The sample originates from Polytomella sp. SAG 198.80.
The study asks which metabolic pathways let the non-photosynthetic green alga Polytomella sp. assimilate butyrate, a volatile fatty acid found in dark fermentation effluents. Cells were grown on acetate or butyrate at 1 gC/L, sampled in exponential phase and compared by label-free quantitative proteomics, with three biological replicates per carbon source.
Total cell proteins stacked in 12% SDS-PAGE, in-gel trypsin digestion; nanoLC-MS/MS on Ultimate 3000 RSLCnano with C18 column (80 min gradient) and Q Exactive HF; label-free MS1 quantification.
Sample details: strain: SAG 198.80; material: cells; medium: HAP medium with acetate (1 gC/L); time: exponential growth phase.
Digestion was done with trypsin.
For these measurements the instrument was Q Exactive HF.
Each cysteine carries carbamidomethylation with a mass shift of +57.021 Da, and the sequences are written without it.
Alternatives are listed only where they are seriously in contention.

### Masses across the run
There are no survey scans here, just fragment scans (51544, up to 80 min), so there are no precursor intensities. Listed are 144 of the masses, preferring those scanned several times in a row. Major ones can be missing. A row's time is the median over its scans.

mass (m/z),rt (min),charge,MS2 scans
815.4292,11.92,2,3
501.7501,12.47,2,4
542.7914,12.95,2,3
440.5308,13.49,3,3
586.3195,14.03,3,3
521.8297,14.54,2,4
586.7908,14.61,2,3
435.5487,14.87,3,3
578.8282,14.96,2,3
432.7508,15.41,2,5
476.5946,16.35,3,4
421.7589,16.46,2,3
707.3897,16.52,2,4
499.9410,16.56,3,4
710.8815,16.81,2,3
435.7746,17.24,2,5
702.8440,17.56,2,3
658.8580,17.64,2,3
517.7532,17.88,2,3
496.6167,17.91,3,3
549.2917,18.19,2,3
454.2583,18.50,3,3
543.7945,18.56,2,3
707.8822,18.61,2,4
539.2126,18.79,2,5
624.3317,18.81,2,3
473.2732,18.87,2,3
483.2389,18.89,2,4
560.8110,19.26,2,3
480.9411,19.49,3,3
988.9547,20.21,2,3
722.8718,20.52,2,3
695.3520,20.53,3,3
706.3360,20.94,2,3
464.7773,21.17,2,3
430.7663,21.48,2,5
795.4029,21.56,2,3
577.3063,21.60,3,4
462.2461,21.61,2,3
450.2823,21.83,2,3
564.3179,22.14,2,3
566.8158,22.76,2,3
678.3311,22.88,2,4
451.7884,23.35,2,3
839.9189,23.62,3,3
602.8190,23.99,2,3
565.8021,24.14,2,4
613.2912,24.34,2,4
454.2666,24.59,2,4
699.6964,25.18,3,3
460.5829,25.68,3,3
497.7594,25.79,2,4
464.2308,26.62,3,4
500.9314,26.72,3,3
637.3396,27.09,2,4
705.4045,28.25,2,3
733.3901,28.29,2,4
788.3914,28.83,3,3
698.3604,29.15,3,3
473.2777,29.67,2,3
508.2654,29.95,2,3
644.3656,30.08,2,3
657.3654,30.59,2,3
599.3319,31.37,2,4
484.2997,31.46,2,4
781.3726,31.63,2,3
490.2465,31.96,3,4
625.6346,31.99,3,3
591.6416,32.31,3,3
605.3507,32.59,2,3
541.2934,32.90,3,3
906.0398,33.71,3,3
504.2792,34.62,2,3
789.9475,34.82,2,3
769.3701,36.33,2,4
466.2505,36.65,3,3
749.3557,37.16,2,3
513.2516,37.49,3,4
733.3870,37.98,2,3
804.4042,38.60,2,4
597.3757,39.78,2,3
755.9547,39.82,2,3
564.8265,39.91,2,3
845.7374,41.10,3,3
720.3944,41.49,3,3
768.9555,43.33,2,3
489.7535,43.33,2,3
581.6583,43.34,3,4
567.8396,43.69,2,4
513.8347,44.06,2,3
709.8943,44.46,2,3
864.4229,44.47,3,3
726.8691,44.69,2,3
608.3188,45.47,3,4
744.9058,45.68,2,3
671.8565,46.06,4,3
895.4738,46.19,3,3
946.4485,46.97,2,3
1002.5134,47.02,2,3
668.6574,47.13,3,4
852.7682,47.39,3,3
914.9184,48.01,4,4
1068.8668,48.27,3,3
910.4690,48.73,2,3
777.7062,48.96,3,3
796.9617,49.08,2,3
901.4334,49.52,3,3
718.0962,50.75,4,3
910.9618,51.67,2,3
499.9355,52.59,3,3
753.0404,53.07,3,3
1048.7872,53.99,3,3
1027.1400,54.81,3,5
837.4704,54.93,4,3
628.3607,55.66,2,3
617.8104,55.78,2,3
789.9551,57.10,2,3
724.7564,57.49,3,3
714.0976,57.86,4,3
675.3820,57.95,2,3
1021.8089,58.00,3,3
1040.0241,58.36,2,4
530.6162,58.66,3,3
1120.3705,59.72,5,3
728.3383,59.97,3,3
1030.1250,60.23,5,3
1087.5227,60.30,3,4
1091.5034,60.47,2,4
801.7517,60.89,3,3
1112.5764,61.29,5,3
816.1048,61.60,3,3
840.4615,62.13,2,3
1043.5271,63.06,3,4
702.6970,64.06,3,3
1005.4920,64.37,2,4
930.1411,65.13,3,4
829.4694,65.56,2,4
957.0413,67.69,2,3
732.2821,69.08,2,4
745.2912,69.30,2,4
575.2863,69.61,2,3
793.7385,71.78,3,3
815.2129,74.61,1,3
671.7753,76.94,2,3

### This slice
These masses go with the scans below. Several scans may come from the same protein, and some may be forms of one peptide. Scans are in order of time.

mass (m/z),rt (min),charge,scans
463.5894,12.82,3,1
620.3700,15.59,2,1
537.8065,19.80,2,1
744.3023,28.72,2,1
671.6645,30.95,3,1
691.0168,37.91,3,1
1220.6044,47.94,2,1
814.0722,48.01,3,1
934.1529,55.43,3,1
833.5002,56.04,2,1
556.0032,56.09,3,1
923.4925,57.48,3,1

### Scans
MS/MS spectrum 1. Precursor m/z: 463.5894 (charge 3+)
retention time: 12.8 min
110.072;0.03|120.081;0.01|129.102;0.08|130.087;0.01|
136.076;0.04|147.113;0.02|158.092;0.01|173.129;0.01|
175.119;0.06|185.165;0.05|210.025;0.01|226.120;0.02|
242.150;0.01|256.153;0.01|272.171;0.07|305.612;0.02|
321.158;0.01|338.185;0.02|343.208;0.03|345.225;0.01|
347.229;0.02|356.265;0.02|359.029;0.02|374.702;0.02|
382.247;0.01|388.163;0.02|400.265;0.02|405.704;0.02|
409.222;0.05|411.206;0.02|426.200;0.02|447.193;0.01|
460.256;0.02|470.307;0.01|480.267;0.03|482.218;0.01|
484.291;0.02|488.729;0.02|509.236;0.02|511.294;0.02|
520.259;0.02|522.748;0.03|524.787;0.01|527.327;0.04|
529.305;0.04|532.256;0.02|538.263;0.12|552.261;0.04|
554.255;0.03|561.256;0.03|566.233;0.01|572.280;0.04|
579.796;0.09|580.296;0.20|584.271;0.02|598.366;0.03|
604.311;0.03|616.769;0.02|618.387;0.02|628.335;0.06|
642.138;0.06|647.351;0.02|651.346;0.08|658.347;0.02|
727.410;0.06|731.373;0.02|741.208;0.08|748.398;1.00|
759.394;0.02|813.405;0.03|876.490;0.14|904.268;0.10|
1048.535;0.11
Interpreted peaks:
- y1, 175.119
- y2, 338.185
- y3, 409.222
- y4, 538.263
- y5, 651.346
- y6, 748.398
- y6^2+, 374.702
- y7, 876.490
- y9, 1048.535
- y1-NH3, 158.092
- y2-NH3, 321.158
- y4-H2O, 520.259
- y6-NH3, 731.373
- y10-H2O^2+, 579.796
- y10-NH3^2+, 580.296
- a2, 185.165
- internal LQ, 242.150
- Imm-Y, 136.076
Possible sequences:
1. VLQGDKPIEAYR | 99%
Protein: Ubiquitin-activating enzyme E1 C-terminal domain-containing protein (PPAR00522_LOCUS579, A0A7S0Y9F7, Polytomella parva)

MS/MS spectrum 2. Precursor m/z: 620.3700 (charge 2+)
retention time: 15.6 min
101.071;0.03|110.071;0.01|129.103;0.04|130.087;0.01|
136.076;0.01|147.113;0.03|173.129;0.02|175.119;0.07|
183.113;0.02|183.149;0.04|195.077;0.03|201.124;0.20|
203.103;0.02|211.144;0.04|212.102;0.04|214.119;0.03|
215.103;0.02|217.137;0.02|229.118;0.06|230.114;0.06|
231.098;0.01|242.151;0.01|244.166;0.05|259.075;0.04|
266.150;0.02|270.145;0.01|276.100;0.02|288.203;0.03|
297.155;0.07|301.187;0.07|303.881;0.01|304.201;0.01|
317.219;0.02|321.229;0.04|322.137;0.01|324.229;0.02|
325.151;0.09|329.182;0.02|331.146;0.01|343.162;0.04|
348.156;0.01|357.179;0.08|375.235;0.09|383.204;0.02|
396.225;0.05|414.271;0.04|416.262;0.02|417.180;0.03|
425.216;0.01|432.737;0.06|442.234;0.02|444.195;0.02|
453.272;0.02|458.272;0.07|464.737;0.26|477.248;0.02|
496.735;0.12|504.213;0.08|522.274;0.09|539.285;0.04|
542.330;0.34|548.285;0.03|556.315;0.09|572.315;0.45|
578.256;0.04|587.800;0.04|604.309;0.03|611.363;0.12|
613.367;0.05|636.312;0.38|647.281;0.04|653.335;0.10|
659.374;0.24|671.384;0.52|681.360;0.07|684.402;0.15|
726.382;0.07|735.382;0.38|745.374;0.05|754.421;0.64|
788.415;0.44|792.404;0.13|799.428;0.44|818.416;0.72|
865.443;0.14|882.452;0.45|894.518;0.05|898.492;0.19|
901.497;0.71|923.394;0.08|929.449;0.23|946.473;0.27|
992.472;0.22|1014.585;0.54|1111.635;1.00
Interpreted peaks:
- y1, 147.113
- y2, 244.166
- y3, 301.187
- y4, 414.271
- y7, 659.374
- y8, 788.415
- y9, 901.497
- y10, 1014.585
- y11, 1111.635
- y1-H2O, 129.103
- y1-NH3, 130.087
- b3-H2O, 321.229
- prec-H2O^2+, 611.363
- internal PLL, 324.229
- internal GTLG, 329.182
- internal PLLE, 453.272
Possible sequences:
1. KPLLESGTLGPK | 99%
Protein: Ubiquitin-activating enzyme E1 C-terminal domain-containing protein (PPAR00522_LOCUS579, A0A7S0Y9F7, Polytomella parva)

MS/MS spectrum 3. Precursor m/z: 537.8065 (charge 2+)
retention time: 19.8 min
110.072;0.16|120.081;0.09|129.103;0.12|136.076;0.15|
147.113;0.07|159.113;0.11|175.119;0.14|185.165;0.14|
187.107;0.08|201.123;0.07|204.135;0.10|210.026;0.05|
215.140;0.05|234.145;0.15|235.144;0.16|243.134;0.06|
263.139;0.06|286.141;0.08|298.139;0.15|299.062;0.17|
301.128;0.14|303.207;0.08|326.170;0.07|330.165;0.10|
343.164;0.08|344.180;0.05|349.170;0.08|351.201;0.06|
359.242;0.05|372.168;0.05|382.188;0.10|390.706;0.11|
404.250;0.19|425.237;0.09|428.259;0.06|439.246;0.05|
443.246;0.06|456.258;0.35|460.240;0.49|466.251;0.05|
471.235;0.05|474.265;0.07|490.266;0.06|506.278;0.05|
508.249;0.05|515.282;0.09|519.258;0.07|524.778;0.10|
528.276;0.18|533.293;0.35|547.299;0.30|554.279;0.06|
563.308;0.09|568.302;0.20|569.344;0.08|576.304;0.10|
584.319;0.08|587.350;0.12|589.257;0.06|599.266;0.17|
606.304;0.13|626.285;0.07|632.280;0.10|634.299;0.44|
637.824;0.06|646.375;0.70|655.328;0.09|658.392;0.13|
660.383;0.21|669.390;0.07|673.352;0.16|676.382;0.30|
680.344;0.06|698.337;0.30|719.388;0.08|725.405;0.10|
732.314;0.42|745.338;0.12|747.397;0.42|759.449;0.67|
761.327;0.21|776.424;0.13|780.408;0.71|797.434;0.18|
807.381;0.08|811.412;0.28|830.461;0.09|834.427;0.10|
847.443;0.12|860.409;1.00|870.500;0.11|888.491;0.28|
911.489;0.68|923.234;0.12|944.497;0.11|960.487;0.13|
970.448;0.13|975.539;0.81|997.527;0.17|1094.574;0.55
Interpreted peaks:
- y1, 147.113
- y2, 204.135
- y3, 303.207
- y4, 404.250
- y5, 533.293
- y6, 646.375
- y7, 759.449
- y8, 888.491
- y9, 975.539
- b2, 187.107
- y1-H2O, 129.103
- y5-H2O, 515.282
- y8-H2O, 870.500
- b3-H2O, 298.139
- a2, 159.113
- internal IET-H2O, 326.170
- internal SEL, 330.165
- internal IET, 344.180
Possible sequences:
1. VSELIETVGK | 99%
Protein: Ubiquitin-activating enzyme E1 C-terminal domain-containing protein (PPAR00522_LOCUS579, A0A7S0Y9F7, Polytomella parva)

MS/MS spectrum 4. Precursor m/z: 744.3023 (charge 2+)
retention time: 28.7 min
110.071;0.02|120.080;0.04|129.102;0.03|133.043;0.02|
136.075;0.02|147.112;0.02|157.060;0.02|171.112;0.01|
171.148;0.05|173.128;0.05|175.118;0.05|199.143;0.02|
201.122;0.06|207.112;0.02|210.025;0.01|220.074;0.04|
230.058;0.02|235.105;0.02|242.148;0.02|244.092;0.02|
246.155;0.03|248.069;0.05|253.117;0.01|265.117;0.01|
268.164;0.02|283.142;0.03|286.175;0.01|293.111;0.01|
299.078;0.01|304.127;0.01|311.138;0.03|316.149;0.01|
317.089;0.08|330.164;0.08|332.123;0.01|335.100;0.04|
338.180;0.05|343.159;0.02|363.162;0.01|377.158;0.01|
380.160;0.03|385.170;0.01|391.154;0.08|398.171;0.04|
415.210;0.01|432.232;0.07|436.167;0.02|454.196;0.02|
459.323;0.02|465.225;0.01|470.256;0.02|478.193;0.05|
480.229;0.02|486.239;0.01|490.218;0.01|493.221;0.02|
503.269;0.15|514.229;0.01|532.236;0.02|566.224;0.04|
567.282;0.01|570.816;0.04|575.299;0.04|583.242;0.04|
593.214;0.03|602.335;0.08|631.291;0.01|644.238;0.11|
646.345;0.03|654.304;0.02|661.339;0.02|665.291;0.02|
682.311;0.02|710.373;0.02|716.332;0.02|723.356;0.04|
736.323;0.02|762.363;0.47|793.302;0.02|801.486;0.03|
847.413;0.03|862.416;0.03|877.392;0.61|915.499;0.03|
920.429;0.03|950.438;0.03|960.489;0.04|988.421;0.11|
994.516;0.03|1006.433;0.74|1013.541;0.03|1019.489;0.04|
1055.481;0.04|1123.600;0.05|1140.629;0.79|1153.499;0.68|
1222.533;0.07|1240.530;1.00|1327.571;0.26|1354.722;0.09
Interpreted peaks:
- y1, 175.118
- y2, 246.155
- y3, 432.232
- y4, 503.269
- y5, 602.335
- y6, 762.363
- y7, 877.392
- y8, 1006.433
- y9, 1153.499
- y10, 1240.530
- y11, 1327.571
- b2, 248.069
- b3, 335.100
- y3-NH3, 415.210
- y4-NH3, 486.239
- y8-H2O, 988.421
- y10-H2O, 1222.533
- b2-H2O, 230.058
- b3-H2O, 317.089
- a1, 133.043
- a2, 220.074
- internal VA, 171.112
- internal SF-CO, 207.112
- internal SF, 235.105
- Imm-F, 120.080
Possible sequences:
1. CSSFEDCVAWAR | 99%
Protein: Ubiquitin-activating enzyme E1 C-terminal domain-containing protein (PPAR00522_LOCUS579, A0A7S0Y9F7, Polytomella parva)

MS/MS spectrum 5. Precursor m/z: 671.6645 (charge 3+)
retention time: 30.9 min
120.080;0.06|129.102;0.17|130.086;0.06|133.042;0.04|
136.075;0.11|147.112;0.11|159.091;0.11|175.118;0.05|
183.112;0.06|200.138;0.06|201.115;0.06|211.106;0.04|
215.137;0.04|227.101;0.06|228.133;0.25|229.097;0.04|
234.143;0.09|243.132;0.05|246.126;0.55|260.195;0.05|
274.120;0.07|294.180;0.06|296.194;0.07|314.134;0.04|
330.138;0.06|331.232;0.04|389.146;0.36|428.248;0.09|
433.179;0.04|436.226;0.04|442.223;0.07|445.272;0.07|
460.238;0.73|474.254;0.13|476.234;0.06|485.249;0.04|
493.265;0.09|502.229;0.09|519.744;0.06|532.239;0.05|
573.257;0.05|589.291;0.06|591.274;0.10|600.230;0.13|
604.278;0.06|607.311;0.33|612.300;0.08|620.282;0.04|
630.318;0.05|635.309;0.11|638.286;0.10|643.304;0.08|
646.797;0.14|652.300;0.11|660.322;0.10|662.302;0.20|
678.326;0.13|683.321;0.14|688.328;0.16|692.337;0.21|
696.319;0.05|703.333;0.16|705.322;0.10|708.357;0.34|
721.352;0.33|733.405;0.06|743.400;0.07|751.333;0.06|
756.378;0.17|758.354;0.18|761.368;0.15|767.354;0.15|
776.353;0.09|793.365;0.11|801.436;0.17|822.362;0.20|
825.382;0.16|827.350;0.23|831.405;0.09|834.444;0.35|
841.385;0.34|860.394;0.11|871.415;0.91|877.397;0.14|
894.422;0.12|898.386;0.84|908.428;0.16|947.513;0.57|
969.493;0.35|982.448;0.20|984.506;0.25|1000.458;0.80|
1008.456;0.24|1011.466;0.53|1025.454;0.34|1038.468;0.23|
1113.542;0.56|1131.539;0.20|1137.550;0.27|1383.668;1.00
Interpreted peaks:
- y1, 147.112
- y4, 476.234
- y6, 751.333
- y7, 822.362
- y8, 1008.456
- b4, 436.226
- b7, 721.352
- b8, 834.444
- b12^2+, 630.318
- b15^2+, 825.382
- y1-H2O, 129.102
- y1-NH3, 130.086
- b10-H2O, 984.506
- b10-NH3^2+, 493.265
- Imm-W, 159.091
Possible sequences:
1. AQVHGVELPAWAM(+15.99)QDDVK as its M+3 isotope | 80%
2. none of these | 20%
Protein: Ubiquitin-activating enzyme E1 C-terminal domain-containing protein (PPAR00522_LOCUS579, A0A7S0Y9F7, Polytomella parva), if the peptide is right

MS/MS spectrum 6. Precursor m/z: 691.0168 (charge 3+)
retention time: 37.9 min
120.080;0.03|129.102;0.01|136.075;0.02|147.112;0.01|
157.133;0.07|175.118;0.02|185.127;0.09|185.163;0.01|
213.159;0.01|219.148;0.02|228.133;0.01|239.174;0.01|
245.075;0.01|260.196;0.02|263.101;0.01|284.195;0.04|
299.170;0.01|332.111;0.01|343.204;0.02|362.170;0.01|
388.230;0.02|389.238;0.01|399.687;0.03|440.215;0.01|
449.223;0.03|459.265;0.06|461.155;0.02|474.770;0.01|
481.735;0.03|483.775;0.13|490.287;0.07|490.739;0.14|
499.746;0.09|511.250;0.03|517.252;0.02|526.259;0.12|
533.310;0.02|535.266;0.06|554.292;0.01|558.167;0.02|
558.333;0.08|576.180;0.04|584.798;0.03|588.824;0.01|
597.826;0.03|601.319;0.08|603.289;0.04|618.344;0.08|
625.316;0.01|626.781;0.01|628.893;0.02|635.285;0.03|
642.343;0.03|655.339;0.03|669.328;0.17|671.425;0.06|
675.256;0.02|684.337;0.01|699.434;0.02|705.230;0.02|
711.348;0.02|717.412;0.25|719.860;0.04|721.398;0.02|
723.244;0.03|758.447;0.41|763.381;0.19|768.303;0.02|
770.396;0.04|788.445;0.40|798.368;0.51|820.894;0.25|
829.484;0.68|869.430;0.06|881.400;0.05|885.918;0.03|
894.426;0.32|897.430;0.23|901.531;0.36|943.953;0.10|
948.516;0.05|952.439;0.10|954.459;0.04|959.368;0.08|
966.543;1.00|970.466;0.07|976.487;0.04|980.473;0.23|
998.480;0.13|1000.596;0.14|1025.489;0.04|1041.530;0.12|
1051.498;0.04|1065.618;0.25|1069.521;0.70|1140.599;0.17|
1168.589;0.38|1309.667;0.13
Interpreted peaks:
- y1, 175.118
- y4, 388.230
- y5, 459.265
- y6, 558.333
- y8, 758.447
- y9, 829.484
- y10, 966.543
- y10^2+, 483.775
- y11, 1065.618
- y11^2+, 533.310
- y12^2+, 597.826
- y13, 1309.667
- y13^2+, 655.339
- y14^2+, 719.860
- y15^2+, 763.381
- y16^2+, 820.894
- y17^2+, 894.426
- y18^2+, 943.953
- b2, 185.127
- b3, 284.195
- y10-H2O^2+, 474.770
- y12-H2O^2+, 588.824
- y14-NH3^2+, 711.348
- y17-NH3^2+, 885.918
- a2, 157.133
- internal LV-CO, 185.163
- internal LV, 213.159
- internal ED, 245.075
- internal FD, 263.101
- internal VFD, 362.170
- Imm-F, 120.080
Possible sequences:
1. ALVFDSEDEVHASLVAAAAR | 99%
Protein: Ubiquitin-activating enzyme E1 C-terminal domain-containing protein (PPAR00522_LOCUS579, A0A7S0Y9F7, Polytomella parva)

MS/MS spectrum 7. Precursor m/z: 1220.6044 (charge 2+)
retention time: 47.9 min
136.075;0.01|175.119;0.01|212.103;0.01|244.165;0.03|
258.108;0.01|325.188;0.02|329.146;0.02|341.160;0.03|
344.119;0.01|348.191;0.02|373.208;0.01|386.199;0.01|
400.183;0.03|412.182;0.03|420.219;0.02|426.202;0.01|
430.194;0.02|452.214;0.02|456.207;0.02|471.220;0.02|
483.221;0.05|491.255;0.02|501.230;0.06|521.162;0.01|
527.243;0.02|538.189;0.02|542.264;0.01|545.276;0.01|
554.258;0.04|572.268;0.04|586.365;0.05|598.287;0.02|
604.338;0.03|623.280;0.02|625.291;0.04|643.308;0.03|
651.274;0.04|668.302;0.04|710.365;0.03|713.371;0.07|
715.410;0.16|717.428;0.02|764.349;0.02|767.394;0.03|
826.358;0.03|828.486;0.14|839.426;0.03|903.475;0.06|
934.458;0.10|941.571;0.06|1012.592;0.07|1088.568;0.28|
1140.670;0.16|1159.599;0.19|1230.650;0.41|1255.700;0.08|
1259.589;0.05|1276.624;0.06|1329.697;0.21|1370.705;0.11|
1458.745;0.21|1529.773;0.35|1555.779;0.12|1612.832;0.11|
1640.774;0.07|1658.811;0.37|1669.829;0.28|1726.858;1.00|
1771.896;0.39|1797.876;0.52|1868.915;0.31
Interpreted peaks:
- y1, 175.119
- y5, 586.365
- y6, 715.410
- y7, 828.486
- y8, 941.571
- y10, 1140.670
- y11, 1255.700
- y12, 1370.705
- y14, 1555.779
- y15, 1612.832
- y16, 1669.829
- y17, 1726.858
- y18, 1797.876
- y19, 1868.915
- b5, 430.194
- b6, 501.230
- b7, 572.268
- b8, 643.308
- b5-H2O, 412.182
- b6-H2O, 483.221
- b7-H2O, 554.258
- b8-H2O, 625.291
- internal AAD, 258.108
- internal AADA, 329.146
Possible sequences:
1. ATAADAAAAGGGGQDDQALIENLLAR | 99%
Protein: Ubiquitin-activating enzyme E1 C-terminal domain-containing protein (PPAR00522_LOCUS579, A0A7S0Y9F7, Polytomella parva)

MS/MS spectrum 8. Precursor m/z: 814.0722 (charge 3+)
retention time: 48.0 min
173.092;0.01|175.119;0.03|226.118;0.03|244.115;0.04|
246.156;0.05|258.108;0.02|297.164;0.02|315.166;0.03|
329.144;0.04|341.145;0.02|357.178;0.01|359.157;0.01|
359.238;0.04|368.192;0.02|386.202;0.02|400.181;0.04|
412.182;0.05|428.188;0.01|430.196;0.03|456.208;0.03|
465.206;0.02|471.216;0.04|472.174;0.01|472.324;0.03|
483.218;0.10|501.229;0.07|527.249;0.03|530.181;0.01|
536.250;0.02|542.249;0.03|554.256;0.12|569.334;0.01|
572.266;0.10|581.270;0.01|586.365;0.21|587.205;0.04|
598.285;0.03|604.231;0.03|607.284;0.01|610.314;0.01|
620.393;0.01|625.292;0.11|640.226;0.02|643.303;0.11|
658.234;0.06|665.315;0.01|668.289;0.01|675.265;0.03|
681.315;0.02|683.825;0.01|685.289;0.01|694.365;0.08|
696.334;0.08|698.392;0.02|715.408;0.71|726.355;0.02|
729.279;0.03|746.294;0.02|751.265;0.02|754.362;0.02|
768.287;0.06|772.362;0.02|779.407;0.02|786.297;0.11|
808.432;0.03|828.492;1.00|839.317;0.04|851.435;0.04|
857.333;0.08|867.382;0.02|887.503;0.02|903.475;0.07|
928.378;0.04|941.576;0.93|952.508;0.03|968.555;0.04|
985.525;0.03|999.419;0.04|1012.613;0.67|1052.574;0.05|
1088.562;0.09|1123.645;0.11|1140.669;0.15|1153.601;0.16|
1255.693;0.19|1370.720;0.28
The same neutral mass as scan 7, at another charge and at about the same time. Recurring here: that scan's y1, y5, y6, y7, y8, y10, y11 and y12.
Interpreted peaks:
- y1, 175.119
- y2, 246.156
- y3, 359.238
- y4, 472.324
- y5, 586.365
- y6, 715.408
- y7, 828.492
- y8, 941.576
- y9, 1012.613
- y10, 1140.669
- y11, 1255.693
- y12, 1370.720
- b2, 173.092
- b4, 315.166
- b5, 430.196
- b6, 501.229
- b7, 572.266
- b8, 643.303
- y5-NH3, 569.334
- y10-NH3, 1123.645
- b3-H2O, 226.118
- b5-H2O, 412.182
- b6-H2O, 483.218
- b7-H2O, 554.256
- b8-H2O, 625.292
- b9-H2O, 696.334
- internal AAD, 258.108
- internal AADA, 329.144
- internal IEN, 357.178
- internal TAAD, 359.157
Possible sequences:
1. ATAADAAAAGGGGQDDQALIENLLAR | 99%
Protein: Ubiquitin-activating enzyme E1 C-terminal domain-containing protein (PPAR00522_LOCUS579, A0A7S0Y9F7, Polytomella parva)

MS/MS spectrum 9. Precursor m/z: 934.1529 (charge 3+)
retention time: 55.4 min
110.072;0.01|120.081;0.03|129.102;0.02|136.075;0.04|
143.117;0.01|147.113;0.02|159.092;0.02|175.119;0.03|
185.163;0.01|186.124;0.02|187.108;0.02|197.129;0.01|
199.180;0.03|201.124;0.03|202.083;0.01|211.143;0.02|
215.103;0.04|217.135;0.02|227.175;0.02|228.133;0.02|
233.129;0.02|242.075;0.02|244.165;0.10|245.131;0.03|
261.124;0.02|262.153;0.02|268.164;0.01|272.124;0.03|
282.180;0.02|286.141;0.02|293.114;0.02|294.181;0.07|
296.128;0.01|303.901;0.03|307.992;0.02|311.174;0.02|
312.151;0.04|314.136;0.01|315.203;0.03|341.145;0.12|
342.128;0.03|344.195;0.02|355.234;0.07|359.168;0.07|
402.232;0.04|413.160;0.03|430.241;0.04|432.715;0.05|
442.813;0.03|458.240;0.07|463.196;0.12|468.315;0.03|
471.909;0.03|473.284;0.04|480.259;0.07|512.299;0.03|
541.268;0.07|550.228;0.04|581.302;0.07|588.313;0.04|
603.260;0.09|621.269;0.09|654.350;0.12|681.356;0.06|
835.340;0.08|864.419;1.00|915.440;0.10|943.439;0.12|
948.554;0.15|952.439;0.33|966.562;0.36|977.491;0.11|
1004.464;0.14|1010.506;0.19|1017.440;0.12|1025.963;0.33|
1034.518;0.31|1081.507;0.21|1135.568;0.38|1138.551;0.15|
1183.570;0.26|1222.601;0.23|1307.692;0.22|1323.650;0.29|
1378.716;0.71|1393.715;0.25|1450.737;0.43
Interpreted peaks:
- y1, 147.113
- y2, 244.165
- y3, 315.203
- y4, 402.232
- y7, 864.419
- y7^2+, 432.715
- y8, 977.491
- y9, 1034.518
- y10, 1135.568
- y11, 1222.601
- y12, 1323.650
- b2, 227.175
- b3, 355.234
- b4, 468.315
- b8, 966.562
- b11, 1307.692
- b11^2+, 654.350
- b12, 1378.716
- y1-H2O, 129.102
- y8-H2O^2+, 480.259
- b8-H2O, 948.554
- b10-NH3^2+, 588.313
- b12-NH3^2+, 681.356
- a2, 199.180
- internal VT, 201.124
- internal LP, 211.143
- internal GLP, 268.164
- internal DAV, 286.141
- internal PED, 342.128
- internal PFW(+31.99), 463.196
- internal PFW(+31.99)S, 550.228
- Imm-H, 110.072
- Imm-F, 120.081
- Imm-W, 159.092
Possible sequences:
1. ILQLIHTFPEDAVTSTGLPFW(+31.99)SAPK | 40%
2. none of these | 60%
Protein: Ubiquitin-activating enzyme E1 C-terminal domain-containing protein (PPAR00522_LOCUS579, A0A7S0Y9F7, Polytomella parva), if the peptide is right

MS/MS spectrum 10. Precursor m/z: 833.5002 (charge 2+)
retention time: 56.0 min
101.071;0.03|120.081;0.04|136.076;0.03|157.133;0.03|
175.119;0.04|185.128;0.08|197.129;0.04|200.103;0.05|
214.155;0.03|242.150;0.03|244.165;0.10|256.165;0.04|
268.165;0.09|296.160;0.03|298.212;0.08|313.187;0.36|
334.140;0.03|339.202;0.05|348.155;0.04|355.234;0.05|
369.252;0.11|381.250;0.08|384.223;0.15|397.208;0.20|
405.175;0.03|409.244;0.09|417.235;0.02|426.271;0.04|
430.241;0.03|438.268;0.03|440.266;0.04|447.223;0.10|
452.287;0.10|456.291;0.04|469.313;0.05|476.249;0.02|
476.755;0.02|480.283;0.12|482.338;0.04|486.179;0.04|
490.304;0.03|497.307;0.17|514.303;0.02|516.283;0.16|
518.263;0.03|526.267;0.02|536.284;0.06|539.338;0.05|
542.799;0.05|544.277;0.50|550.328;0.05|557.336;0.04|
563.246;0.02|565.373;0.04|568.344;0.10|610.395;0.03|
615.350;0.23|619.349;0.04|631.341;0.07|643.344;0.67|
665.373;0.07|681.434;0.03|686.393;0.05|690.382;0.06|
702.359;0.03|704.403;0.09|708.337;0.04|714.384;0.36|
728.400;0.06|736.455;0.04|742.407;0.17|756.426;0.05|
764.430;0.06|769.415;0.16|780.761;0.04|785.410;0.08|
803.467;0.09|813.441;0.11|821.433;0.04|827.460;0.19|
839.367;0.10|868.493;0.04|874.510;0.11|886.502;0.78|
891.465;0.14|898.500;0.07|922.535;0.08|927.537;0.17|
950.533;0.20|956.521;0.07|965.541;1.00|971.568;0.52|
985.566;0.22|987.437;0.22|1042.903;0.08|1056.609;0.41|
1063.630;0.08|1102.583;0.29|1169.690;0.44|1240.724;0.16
Interpreted peaks:
- y2, 244.165
- y4, 490.304
- y5, 619.349
- y6, 690.382
- y8, 886.502
- y9, 985.566
- y10, 1056.609
- y11, 1169.690
- y12, 1240.724
- b2, 185.128
- b3, 313.187
- b4, 426.271
- b5, 497.307
- b6, 610.395
- b7, 681.434
- y8-H2O, 868.493
- b3-NH3, 296.160
- b4-NH3, 409.244
- b5-NH3, 480.283
- a2, 157.133
- a5, 469.313
- internal ALA, 256.165
- internal AVP, 268.165
- internal LAL, 298.212
- internal AEF, 348.155
- internal ALAV, 355.234
- internal LALA, 369.252
- internal LAVP, 381.250
- internal AQLA, 384.223
- internal PVAE, 397.208
- internal VAEF, 447.223
- internal PVAEF, 544.277
- internal PVAEFV, 643.344
- Imm-Q, 101.071
- Imm-F, 120.081
Possible sequences:
1. IAQLALAVPVAEFVPK | 99%
Protein: Ubiquitin-activating enzyme E1 C-terminal domain-containing protein (PPAR00522_LOCUS579, A0A7S0Y9F7, Polytomella parva)

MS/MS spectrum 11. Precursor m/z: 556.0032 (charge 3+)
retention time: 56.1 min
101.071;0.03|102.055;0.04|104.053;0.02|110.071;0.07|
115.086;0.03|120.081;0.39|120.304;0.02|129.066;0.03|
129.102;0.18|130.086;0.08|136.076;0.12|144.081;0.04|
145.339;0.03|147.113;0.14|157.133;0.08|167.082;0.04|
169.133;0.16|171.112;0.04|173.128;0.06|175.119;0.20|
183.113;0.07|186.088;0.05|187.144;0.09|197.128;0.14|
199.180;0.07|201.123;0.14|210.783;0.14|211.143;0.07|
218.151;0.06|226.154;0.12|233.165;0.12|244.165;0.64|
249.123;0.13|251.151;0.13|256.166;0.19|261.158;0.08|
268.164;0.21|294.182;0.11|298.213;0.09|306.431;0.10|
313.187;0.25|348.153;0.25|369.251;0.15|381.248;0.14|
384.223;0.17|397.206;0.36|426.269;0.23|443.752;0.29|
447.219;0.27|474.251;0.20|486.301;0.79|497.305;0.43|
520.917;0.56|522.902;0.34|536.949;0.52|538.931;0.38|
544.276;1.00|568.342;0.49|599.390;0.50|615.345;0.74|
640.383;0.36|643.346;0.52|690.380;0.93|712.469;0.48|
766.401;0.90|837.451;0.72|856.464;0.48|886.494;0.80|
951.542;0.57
The same neutral mass as scan 10, at another charge and at about the same time. Shared peaks include that scan's b3, b4, b5, y2, y6 and y8.
Interpreted peaks:
- y1, 147.113
- y2, 244.165
- y6, 690.380
- y8, 886.494
- y8^2+, 443.752
- b3, 313.187
- b4, 426.269
- b5, 497.305
- y1-H2O, 129.102
- y1-NH3, 130.086
- y2-H2O, 226.154
- a2, 157.133
- internal ALA, 256.166
- internal AVP, 268.164
- internal LAL, 298.213
- internal AEF, 348.153
- internal LALA, 369.251
- internal LAVP, 381.248
- internal AQLA, 384.223
- internal PVAE, 397.206
- internal VAEF, 447.219
- internal PVAEF, 544.276
- internal PVAEFV, 643.346
- Imm-Q, 101.071
- Imm-E, 102.055
- Imm-F, 120.081
Possible sequences:
1. IAQLALAVPVAEFVPK | 90%
Protein: Ubiquitin-activating enzyme E1 C-terminal domain-containing protein (PPAR00522_LOCUS579, A0A7S0Y9F7, Polytomella parva)

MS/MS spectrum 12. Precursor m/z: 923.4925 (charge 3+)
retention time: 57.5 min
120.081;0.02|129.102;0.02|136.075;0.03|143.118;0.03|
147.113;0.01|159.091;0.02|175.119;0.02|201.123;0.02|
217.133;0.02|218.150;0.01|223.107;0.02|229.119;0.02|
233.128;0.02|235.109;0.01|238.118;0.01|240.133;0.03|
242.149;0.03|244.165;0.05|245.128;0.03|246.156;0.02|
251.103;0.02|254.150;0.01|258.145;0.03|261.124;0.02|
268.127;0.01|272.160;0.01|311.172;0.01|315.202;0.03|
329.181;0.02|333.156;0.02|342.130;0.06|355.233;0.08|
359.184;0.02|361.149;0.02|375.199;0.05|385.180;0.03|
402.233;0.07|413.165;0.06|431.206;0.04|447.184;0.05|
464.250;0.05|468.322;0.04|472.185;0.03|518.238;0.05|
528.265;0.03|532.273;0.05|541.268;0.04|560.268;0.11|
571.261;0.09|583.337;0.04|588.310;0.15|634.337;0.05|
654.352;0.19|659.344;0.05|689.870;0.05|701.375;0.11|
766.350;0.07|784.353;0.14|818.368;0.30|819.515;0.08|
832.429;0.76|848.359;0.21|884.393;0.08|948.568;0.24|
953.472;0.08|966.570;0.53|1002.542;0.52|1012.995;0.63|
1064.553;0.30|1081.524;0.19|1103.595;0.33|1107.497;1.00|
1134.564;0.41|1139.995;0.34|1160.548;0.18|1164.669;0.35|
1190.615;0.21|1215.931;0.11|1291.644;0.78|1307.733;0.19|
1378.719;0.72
Interpreted peaks:
- y1, 147.113
- y2, 244.165
- y3, 315.202
- y4, 402.233
- y5, 588.310
- y7, 832.429
- y9, 1002.542
- y10, 1103.595
- y11, 1190.615
- y12, 1291.644
- b3, 355.233
- b4, 468.322
- b7, 819.515
- b8, 966.570
- b11^2+, 654.352
- b12, 1378.719
- b12^2+, 689.870
- y1-H2O, 129.102
- y6-H2O^2+, 359.184
- y8-H2O^2+, 464.250
- b8-H2O, 948.568
- internal VT, 201.123
- internal FP-CO, 217.133
- internal LQ, 242.149
- internal FP, 245.128
- internal AVT-H2O, 254.150
- internal AVT, 272.160
- internal PED, 342.130
- internal PEDA, 413.165
- internal PFW, 431.206
- internal PFWS, 518.238
- Imm-F, 120.081
- Imm-W, 159.091
Possible sequences:
1. ILQLIHTFPEDAVTSTGLPFWSAPK | 99%
Protein: Ubiquitin-activating enzyme E1 C-terminal domain-containing protein (PPAR00522_LOCUS579, A0A7S0Y9F7, Polytomella parva)

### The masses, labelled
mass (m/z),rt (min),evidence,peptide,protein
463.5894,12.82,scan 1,VLQGDKPIEAYR,Ubiquitin-activating enzyme E1 C-terminal domain-containing protein (A0A7S0Y9F7)
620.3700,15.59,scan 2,KPLLESGTLGPK,Ubiquitin-activating enzyme E1 C-terminal domain-containing protein (A0A7S0Y9F7)
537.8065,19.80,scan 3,VSELIETVGK,Ubiquitin-activating enzyme E1 C-terminal domain-containing protein (A0A7S0Y9F7)
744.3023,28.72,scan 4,CSSFEDCVAWAR,Ubiquitin-activating enzyme E1 C-terminal domain-containing protein (A0A7S0Y9F7)
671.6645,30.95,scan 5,AQVHGVELPAWAM(+15.99)QDDVK as its M+3 isotope (uncertain),"Ubiquitin-activating enzyme E1 C-terminal domain-containing protein (A0A7S0Y9F7), if the peptide is right"
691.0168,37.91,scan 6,ALVFDSEDEVHASLVAAAAR,Ubiquitin-activating enzyme E1 C-terminal domain-containing protein (A0A7S0Y9F7)
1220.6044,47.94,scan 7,ATAADAAAAGGGGQDDQALIENLLAR,Ubiquitin-activating enzyme E1 C-terminal domain-containing protein (A0A7S0Y9F7)
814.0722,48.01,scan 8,ATAADAAAAGGGGQDDQALIENLLAR,Ubiquitin-activating enzyme E1 C-terminal domain-containing protein (A0A7S0Y9F7)
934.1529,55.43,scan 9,ILQLIHTFPEDAVTSTGLPFW(+31.99)SAPK (only a guess),"Ubiquitin-activating enzyme E1 C-terminal domain-containing protein (A0A7S0Y9F7), if the peptide is right"
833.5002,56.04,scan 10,IAQLALAVPVAEFVPK,Ubiquitin-activating enzyme E1 C-terminal domain-containing protein (A0A7S0Y9F7)
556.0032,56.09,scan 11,IAQLALAVPVAEFVPK,Ubiquitin-activating enzyme E1 C-terminal domain-containing protein (A0A7S0Y9F7)
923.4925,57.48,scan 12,ILQLIHTFPEDAVTSTGLPFWSAPK,Ubiquitin-activating enzyme E1 C-terminal domain-containing protein (A0A7S0Y9F7)

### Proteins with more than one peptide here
- Scans 1, 2, 3, 4, 6, 7, 8, 10, 11 and 12: 8 peptides of Ubiquitin-activating enzyme E1 C-terminal domain-containing protein (PPAR00522_LOCUS579, A0A7S0Y9F7, Polytomella parva). These scans cover residues 95-106, 203-214, 225-249, 254-273, 294-309, 320-345, 429-440 and 524-533 of its 569 residues. Scans 5 and 9 may belong here too.